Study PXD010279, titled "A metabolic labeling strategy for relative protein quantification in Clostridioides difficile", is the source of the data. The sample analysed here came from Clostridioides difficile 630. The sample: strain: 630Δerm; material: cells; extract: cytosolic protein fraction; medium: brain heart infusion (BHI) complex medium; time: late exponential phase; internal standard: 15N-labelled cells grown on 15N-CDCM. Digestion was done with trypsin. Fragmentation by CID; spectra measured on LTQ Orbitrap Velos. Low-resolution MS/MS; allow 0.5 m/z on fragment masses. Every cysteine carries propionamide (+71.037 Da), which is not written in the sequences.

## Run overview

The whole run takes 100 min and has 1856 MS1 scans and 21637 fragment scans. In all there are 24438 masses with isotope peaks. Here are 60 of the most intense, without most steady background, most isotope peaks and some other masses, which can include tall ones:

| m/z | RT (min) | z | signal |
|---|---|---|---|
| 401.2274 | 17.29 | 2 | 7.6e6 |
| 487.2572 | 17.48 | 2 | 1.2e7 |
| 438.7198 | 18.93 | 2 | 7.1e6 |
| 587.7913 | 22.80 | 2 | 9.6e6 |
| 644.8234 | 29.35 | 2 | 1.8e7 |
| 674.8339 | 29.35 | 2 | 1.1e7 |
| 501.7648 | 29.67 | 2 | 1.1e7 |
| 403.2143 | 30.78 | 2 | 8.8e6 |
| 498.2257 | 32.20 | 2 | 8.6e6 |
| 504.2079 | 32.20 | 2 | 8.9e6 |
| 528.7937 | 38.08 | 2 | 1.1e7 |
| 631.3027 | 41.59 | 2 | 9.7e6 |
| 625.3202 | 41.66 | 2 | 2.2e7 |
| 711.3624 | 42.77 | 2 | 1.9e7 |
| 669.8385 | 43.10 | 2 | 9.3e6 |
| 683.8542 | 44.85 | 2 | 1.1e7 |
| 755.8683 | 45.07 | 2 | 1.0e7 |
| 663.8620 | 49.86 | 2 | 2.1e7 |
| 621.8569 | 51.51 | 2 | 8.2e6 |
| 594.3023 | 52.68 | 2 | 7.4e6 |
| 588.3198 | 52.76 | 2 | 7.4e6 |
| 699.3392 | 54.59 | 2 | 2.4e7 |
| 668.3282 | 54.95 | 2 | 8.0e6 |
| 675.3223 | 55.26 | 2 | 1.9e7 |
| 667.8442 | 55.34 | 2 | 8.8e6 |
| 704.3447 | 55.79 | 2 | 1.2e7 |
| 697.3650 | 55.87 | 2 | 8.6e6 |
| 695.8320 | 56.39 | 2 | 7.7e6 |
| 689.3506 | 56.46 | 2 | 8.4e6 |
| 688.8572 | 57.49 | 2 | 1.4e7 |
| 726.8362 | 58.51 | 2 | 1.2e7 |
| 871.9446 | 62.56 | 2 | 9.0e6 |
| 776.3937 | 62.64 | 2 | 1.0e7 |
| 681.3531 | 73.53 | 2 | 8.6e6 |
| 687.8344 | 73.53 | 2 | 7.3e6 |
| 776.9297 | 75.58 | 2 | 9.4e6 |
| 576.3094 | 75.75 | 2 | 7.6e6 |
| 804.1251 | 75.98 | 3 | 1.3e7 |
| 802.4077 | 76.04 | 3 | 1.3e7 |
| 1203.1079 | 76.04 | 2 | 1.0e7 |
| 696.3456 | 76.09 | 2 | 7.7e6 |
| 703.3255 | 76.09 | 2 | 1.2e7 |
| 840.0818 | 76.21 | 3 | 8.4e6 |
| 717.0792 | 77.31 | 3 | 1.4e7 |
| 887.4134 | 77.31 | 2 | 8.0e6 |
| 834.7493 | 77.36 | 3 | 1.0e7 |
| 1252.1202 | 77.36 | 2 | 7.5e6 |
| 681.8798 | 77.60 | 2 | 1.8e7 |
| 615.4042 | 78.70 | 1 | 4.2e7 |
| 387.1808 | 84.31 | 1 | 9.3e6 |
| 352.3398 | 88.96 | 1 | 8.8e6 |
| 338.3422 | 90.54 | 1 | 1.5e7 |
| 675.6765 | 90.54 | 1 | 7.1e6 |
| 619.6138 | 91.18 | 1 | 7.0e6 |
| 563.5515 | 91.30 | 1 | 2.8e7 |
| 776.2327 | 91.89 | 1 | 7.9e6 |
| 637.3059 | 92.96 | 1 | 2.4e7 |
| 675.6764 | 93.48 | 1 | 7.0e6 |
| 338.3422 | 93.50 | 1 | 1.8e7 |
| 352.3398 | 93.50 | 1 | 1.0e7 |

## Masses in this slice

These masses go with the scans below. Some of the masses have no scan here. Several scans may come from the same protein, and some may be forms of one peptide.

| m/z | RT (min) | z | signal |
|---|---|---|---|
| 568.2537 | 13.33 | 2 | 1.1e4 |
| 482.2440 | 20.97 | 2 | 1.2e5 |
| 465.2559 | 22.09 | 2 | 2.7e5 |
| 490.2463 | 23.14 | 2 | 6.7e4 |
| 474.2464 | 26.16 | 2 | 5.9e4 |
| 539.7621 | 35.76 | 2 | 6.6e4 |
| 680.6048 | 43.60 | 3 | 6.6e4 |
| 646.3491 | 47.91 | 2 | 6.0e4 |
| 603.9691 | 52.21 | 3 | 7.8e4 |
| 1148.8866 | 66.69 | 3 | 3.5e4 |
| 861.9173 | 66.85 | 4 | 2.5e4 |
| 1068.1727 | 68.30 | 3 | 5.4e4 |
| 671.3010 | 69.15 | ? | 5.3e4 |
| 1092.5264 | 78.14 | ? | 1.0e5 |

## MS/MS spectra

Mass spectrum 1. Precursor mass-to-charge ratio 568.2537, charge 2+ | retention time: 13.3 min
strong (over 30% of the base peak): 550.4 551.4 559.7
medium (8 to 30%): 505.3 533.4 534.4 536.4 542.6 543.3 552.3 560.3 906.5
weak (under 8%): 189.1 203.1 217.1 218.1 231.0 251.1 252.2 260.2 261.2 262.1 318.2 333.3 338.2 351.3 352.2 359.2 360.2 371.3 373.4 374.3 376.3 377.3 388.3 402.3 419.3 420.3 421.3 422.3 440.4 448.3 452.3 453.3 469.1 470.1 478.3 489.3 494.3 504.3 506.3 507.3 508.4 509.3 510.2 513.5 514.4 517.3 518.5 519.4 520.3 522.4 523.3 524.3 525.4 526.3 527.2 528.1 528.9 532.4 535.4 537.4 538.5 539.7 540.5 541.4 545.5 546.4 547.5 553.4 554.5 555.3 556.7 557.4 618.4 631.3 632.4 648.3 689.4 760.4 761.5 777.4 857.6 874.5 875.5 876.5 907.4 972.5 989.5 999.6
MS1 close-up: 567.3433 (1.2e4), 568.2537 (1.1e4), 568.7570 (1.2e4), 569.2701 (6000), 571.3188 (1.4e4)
Candidate: M[Oxidation]NNENEQLK
How sure: fairly high
Ion assignments: 260.2 y2 | 262.1 b2 | 376.3 b3 | 388.3 y3 | 505.3 b4 | 506.3 b4 isotope | 517.3 y4 | 559.7 precursor-H2O^2+ | 631.3 y5 | 632.4 y5 isotope | 760.4 y6 | 761.5 y6 isotope | 874.5 y7 | 972.5 b8-NH3 | 989.5 b8

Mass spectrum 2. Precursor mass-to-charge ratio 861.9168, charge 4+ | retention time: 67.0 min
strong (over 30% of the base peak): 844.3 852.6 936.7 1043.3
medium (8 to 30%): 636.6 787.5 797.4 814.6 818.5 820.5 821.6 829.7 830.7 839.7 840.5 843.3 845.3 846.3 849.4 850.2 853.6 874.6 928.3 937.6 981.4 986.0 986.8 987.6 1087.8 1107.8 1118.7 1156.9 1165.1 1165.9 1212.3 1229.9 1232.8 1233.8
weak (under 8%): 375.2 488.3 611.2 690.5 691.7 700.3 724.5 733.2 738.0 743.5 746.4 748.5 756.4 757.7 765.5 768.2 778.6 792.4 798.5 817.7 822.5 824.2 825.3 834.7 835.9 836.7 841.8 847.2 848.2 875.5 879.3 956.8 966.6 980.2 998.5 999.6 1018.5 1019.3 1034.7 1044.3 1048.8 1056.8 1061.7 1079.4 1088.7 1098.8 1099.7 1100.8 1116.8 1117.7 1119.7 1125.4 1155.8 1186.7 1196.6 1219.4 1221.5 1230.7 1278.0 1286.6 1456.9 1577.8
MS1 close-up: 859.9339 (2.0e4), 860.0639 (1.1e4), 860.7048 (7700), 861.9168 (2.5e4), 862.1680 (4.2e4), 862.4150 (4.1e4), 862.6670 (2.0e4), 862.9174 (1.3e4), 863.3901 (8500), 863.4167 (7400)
Candidate: M[Oxidation]NLLSEGILEDENVDENNQPINSGISVDKNK
How sure: high
Ion assignments: 375.2 b3 | 488.3 b4 | 636.6 y12^2+ | 787.5 b14^2+ | 814.6 y15^2+ | 874.6 b8 | 875.5 b8 isotope | 936.7 y17^2+ | 986.0 y18^2+ | 1043.3 y19^2+ | 1087.8 b19^2+ | 1107.8 y20^2+ | 1165.1 y21^2+ | 1229.9 y22^2+

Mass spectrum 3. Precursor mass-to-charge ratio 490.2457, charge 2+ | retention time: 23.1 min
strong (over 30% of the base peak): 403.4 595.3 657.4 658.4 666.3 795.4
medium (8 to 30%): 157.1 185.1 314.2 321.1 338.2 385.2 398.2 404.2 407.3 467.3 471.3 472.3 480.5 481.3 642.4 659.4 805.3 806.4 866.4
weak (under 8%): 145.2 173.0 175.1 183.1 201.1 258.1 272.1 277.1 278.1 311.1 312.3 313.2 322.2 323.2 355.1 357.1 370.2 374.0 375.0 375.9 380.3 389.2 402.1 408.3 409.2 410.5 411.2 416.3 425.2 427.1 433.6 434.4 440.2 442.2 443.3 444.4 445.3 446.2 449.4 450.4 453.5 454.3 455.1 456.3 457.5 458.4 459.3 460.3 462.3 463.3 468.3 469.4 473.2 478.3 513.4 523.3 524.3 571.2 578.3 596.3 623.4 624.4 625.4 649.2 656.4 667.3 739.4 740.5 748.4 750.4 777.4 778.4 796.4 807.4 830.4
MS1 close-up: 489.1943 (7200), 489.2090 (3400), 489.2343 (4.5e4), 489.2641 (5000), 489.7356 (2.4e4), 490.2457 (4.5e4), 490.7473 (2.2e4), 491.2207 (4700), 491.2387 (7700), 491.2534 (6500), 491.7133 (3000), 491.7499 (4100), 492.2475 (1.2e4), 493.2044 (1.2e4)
Candidate: LAEAQEYR
How sure: high
Ion assignments: 157.1 a2 or y1-H2O | 175.1 y1 | 185.1 b2 | 314.2 b3 | 321.1 y2-NH3 | 338.2 y2 | 385.2 b4 | 398.2 y6^2+ | 467.3 y3 | 468.3 y3 isotope | 481.3 precursor-H2O^2+ | 513.4 b5 | 595.3 y4 | 596.3 y4 isotope | 642.4 b6 | 666.3 y5 | 667.3 y5 isotope | 795.4 y6 | 796.4 y6 isotope | 805.3 b7 | 806.4 b7 isotope | 866.4 y7

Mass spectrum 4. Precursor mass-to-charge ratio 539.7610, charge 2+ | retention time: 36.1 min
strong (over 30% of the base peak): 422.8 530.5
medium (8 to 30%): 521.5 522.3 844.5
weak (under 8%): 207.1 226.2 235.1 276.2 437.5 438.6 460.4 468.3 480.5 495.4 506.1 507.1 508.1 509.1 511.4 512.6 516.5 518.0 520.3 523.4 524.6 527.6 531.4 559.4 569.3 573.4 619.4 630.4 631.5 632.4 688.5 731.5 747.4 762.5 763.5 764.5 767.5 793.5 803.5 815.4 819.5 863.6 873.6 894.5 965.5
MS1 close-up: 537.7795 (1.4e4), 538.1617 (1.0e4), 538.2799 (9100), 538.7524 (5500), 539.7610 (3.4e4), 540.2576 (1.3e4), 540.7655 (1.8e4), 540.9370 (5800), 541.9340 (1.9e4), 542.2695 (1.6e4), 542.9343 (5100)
Candidate: SFPQVEDTR
How sure: high
Ion assignments: 207.1 a2 | 235.1 b2 | 276.2 y2 | 422.8 y7^2+ | 520.3 y4 | 530.5 precursor-H2O^2+ | 619.4 y5 | 803.5 b7 | 844.5 y7

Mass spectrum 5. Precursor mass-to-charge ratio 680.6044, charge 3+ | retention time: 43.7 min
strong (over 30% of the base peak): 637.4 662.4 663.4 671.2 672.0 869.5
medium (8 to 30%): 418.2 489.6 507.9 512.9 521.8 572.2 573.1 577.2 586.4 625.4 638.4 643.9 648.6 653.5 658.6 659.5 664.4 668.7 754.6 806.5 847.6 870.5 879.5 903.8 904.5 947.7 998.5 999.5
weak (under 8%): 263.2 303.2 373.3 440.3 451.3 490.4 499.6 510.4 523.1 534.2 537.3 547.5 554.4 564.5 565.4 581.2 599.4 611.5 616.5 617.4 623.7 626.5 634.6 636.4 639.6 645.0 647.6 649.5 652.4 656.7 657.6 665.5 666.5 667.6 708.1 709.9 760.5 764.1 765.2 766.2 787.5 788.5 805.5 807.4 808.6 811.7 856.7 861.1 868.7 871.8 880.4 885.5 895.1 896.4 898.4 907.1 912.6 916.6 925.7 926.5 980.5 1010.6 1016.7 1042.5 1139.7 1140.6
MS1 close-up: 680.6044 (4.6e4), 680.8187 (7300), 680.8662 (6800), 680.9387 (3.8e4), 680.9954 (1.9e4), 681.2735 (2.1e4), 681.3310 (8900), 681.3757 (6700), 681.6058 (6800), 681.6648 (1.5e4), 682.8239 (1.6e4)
Candidate: SEREDM[Oxidation]DYEDEDYISK
How sure: high
Ion assignments: 373.3 b3 | 510.4 y4 | 512.9 b8-H2O^2+ | 521.8 b8^2+ | 586.4 b9^2+ | 625.4 y5 | 626.5 y5 isotope | 643.9 b10^2+ | 754.6 y6 | 847.6 b13^2+ | 869.5 y7 | 870.5 y7 isotope | 879.5 b7 | 880.4 b7 isotope | 903.8 b14^2+ or y14-H2O^2+ | 947.7 b15^2+ | 998.5 y8 | 999.5 y8 isotope | 1042.5 b8

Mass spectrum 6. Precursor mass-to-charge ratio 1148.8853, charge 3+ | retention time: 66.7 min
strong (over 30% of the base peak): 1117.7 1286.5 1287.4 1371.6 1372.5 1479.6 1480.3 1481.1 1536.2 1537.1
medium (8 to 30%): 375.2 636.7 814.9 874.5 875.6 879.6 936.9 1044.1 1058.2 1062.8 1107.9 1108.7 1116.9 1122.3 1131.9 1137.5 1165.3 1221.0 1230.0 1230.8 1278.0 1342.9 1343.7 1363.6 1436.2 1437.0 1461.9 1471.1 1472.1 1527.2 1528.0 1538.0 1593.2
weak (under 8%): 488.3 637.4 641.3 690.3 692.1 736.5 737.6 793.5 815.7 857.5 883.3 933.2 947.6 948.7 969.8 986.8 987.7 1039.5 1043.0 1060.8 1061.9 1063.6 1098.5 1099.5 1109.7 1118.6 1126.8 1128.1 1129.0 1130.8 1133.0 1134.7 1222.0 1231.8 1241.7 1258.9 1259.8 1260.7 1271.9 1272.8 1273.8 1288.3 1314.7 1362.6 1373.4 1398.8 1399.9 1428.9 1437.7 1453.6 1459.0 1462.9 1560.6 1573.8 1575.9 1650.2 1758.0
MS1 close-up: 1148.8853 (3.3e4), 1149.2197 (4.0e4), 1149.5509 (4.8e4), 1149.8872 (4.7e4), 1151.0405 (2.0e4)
The same neutral mass as scan 2, in a different charge state and at about the same time. Recurring here: that scan's b4, b8, y12^2+, y17^2+, y19^2+, y20^2+, y21^2+ and y22^2+.
Candidate: M[Oxidation]NLLSEGILEDENVDENNQPINSGISVDKNK
How sure: high
Ion assignments: 375.2 b3 | 488.3 b4 | 636.7 y12^2+ | 690.3 y6 | 874.5 b8 | 936.9 y17^2+ | 947.6 y9 | 948.7 y9 isotope | 987.7 b9 | 1043.0 y19^2+ | 1107.9 y20^2+ | 1165.3 y21^2+ | 1230.0 y22^2+ | 1286.5 y23^2+ | 1342.9 y24^2+ | 1371.6 y25^2+ | 1479.6 y27^2+ | 1527.2 y28-NH3^2+ or y28-H2O^2+ | 1536.2 y28^2+ | 1573.8 b14 | 1593.2 b29^2+

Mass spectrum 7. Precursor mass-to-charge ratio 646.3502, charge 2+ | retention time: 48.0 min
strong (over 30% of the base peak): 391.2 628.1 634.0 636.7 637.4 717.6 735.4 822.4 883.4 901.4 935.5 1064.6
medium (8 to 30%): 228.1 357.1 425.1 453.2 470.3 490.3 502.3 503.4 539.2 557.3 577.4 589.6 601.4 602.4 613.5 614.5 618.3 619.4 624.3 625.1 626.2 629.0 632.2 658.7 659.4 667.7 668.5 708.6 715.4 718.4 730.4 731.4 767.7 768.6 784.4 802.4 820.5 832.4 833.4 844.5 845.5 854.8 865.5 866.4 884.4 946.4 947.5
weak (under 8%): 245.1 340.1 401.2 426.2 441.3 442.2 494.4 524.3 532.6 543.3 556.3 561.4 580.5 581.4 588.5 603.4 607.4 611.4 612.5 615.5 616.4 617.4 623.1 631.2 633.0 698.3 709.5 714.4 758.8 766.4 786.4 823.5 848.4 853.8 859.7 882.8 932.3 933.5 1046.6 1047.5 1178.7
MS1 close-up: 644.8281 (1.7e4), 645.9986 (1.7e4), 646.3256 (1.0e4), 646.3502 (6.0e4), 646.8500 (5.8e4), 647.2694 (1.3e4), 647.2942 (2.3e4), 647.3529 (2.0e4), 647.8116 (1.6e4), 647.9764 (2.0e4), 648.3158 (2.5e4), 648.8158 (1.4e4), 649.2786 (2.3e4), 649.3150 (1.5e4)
Candidate: INELSSASVPFK
How sure: high
Ion assignments: 228.1 b2 | 340.1 b3-NH3 | 357.1 b3 | 391.2 y3 | 442.2 a4 | 453.2 b4-NH3 | 470.3 b4 | 490.3 y4 | 539.2 b5-H2O | 557.3 b5 | 577.4 y5 | 637.4 precursor-H2O^2+ | 698.3 b7-NH3 | 715.4 b7 | 735.4 y7 | 784.4 b8-H2O | 802.4 b8 | 822.4 y8 | 823.5 y8 isotope | 883.4 b9-H2O | 901.4 b9 | 935.5 y9 | 1046.6 y10-H2O | 1064.6 y10 | 1178.7 y11

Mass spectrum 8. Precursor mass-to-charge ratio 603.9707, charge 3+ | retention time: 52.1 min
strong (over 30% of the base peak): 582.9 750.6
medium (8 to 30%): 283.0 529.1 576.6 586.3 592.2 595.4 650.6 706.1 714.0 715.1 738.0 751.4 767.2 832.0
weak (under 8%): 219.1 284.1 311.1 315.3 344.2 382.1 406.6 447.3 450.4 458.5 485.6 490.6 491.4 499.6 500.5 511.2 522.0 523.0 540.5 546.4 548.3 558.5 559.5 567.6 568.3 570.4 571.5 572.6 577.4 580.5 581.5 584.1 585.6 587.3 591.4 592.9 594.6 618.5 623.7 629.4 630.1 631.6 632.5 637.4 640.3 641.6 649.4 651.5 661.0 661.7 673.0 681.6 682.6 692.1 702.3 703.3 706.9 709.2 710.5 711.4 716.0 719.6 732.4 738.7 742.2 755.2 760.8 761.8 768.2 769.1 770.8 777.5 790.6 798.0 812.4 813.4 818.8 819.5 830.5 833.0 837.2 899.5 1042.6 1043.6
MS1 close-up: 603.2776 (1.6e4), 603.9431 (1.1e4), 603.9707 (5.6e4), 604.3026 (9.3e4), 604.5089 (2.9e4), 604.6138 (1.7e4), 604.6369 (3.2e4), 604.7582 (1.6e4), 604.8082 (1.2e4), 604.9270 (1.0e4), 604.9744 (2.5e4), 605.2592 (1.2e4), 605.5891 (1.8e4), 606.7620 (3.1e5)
Candidate: M[Oxidation]YAEEKPDQVTEIIK
How sure: high
Ion assignments: 283.0 a2 | 311.1 b2 | 382.1 b3 | 511.2 b4 | 586.3 y5-NH3 or y10^2+ | 595.4 b10-H2O^2+ | 640.3 b5 | 650.6 y11^2+ | 706.1 y12-H2O^2+ | 715.1 y12^2+ | 750.6 y13^2+ | 767.2 b13-H2O^2+ or b13-NH3^2+ | 830.5 y7 | 832.0 y14^2+ | 1042.6 y9 | 1043.6 y9 isotope

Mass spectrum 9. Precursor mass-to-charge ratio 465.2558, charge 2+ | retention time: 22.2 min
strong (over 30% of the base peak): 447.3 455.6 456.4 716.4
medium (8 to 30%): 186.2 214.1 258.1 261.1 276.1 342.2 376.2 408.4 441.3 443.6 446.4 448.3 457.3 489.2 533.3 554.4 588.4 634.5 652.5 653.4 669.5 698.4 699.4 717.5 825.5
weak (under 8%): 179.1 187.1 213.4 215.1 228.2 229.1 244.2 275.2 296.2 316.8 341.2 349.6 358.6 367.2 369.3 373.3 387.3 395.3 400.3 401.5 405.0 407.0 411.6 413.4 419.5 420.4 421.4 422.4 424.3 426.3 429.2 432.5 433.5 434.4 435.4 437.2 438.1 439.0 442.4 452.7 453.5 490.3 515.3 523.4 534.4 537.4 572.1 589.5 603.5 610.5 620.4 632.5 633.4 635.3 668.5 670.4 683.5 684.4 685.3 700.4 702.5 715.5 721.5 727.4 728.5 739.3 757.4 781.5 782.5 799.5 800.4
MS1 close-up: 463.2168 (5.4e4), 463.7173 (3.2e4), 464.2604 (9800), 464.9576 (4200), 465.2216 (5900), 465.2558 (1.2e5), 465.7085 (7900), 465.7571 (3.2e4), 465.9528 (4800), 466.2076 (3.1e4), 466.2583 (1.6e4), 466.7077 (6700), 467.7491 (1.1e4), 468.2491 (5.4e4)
Candidate: NVQVIDNK
How sure: high
Ion assignments: 186.2 a2 | 214.1 b2 | 244.2 y2-NH3 | 261.1 y2 | 342.2 b3 | 376.2 y3 | 408.4 y7^2+ | 424.3 b4-NH3 | 441.3 b4 | 456.4 precursor-H2O^2+ | 489.2 y4 | 490.3 y4 isotope | 537.4 b5-NH3 | 554.4 b5 | 588.4 y5 | 589.5 y5 isotope | 669.5 b6 | 670.4 b6 isotope | 698.4 y6-H2O | 699.4 y6-NH3 | 700.4 y6-NH3 isotope | 716.4 y6 | 717.5 y6 isotope

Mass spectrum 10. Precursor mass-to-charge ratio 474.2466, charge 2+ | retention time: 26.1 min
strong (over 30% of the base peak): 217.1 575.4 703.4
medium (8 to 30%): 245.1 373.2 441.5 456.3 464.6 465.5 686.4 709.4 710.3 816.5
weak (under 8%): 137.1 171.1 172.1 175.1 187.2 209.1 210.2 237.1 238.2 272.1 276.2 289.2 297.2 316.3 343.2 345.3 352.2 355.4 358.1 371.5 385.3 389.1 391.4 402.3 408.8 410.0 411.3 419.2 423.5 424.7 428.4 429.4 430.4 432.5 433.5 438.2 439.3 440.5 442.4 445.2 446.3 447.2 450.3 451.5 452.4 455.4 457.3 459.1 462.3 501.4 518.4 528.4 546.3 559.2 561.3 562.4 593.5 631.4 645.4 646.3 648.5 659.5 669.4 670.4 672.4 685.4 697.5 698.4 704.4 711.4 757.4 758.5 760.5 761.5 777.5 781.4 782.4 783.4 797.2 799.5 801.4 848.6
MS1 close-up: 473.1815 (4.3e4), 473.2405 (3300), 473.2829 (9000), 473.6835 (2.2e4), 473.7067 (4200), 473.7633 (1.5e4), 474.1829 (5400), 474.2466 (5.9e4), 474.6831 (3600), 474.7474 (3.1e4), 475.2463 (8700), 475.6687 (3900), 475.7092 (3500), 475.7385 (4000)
Candidate: MIQGEIEK
How sure: high
Ion assignments: 217.1 a2 | 245.1 b2 | 352.2 y6^2+ | 373.2 b3 | 389.1 y3 | 408.8 y7^2+ | 465.5 precursor-H2O^2+ | 501.4 y4-NH3 | 518.4 y4 | 575.4 y5 | 685.4 y6-H2O | 686.4 y6-NH3 | 703.4 y6 | 704.4 y6 isotope | 801.4 b7 | 816.5 y7

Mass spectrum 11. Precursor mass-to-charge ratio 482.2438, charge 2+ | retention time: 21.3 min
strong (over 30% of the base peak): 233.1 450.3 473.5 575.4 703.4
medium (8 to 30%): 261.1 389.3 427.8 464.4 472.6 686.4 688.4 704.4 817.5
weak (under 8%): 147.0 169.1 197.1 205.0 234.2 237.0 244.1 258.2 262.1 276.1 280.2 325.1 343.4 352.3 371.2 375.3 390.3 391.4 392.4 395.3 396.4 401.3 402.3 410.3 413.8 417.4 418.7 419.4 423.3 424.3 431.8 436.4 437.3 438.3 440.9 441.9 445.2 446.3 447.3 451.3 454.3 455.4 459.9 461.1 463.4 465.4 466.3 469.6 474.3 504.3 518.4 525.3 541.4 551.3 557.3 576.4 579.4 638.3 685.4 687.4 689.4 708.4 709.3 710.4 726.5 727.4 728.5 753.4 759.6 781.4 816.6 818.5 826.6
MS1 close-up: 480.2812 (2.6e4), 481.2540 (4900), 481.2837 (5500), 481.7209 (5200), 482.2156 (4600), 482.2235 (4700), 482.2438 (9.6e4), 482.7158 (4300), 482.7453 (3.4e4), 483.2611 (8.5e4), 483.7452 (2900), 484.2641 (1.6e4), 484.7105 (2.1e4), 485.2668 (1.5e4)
Relative to scan 10, this peptide measures about 15.99 Da heavier. Recurring here: scan 10's y4, y5, y6 and y7. Moved by the same mass: that scan's b2 to 261.1, b7 to 817.5.
Candidate: M[Oxidation]IQGEIEK
How sure: high
Ion assignments: 147.0 y1 | 233.1 a2 | 258.2 y2-H2O | 261.1 b2 | 276.1 y2 | 389.3 b3 or y3 | 446.3 b4 | 473.5 precursor-H2O^2+ | 518.4 y4 | 575.4 y5 | 576.4 y5 isotope | 685.4 y6-H2O | 686.4 y6-NH3 | 687.4 y6-NH3 isotope | 688.4 b6 | 689.4 b6 isotope | 703.4 y6 | 704.4 y6 isotope | 816.6 y7 | 817.5 b7 | 818.5 b7 isotope

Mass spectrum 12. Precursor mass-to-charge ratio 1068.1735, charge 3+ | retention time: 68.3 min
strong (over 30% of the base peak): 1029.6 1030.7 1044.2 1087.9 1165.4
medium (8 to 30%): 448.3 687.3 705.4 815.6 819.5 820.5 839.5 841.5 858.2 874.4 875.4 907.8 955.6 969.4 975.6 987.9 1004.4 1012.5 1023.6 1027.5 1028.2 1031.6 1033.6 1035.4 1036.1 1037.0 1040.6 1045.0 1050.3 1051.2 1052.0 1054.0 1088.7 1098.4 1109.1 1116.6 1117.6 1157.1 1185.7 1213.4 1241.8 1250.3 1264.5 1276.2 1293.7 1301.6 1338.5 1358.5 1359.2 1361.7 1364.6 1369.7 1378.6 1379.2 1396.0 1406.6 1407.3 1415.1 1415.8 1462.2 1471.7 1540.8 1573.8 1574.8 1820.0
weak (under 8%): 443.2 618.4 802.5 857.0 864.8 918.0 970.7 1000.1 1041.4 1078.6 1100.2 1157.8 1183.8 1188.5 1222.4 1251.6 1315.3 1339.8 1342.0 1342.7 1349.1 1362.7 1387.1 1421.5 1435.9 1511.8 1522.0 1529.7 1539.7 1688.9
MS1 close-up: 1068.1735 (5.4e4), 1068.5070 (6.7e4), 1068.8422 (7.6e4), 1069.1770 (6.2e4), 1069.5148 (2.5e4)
Against scan 6, the neutral mass is about 242.14 Da lighter. The peaks in common include scan 6's b8 and b14. Shifted by that mass, divided by the ion's charge: scan 6's y6 to 448.3 (y4 here), y9 to 705.4 (y7 here), y17^2+ to 815.6 (y15^2+ here), y21^2+ to 1044.2 (y19^2+ here), y23^2+ to 1165.4 (y21^2+ here).
Candidate: M[Oxidation]NLLSEGILEDENVDENNQPINSGISVDK
How sure: high
Ion assignments: 448.3 y4 | 618.4 y6 | 687.3 b6-NH3 or y7-H2O | 705.4 y7 | 802.5 y8-NH3 | 815.6 y15^2+ | 819.5 y8 | 874.4 b8 | 1012.5 y10-NH3 | 1023.6 b18^2+ | 1029.6 y10 | 1030.7 y10 isotope | 1044.2 y19^2+ | 1078.6 b19-H2O^2+ | 1087.9 b19^2+ | 1116.6 b10 | 1117.6 b10 isotope | 1157.8 y11 | 1165.4 y21^2+ | 1183.8 b21-H2O^2+ | 1342.7 b12-H2O | 1349.1 y25-H2O^2+ | 1358.5 y25^2+ | 1378.6 b25^2+ | 1415.1 y26^2+ | 1462.2 b27-H2O^2+ or y27-H2O^2+ | 1573.8 b14 | 1574.8 b14 isotope | 1688.9 b15

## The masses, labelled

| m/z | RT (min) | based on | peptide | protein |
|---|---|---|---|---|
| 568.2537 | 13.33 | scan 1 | M[Oxidation]NNENEQLK | Phage protein (Q18A99) |
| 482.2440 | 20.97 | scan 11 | M[Oxidation]IQGEIEK | fliF |
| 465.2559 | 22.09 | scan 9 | NVQVIDNK | fliF |
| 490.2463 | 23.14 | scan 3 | LAEAQEYR | Phage protein (Q18A99) |
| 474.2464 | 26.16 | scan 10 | MIQGEIEK | fliF |
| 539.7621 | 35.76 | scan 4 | SFPQVEDTR | fliF |
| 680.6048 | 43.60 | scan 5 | SEREDM[Oxidation]DYEDEDYISK | fliF |
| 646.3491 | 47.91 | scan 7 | INELSSASVPFK | Phage protein (Q18A99) |
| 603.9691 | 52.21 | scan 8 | M[Oxidation]YAEEKPDQVTEIIK | fliF |
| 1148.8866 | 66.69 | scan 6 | M[Oxidation]NLLSEGILEDENVDENNQPINSGISVDKNK | fliF |
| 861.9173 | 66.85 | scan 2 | M[Oxidation]NLLSEGILEDENVDENNQPINSGISVDKNK | fliF |
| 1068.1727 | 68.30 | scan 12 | M[Oxidation]NLLSEGILEDENVDENNQPINSGISVDK | fliF |
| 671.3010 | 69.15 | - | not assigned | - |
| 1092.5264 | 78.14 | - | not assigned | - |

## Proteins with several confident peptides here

- Scans 1, 3 and 7: 3 peptides of Phage protein (CD630_09050, Q18A99). These scans cover residues 1-9, 461-472 and 534-541 of its 554 residues.
- Scans 2, 4, 5, 6, 8, 9, 10, 11 and 12: 7 peptides of Flagellar M-ring protein (fliF, Q18CY4). These scans cover residues 135-142, 146-154, 209-247, 456-471 and 497-511 of its 516 residues.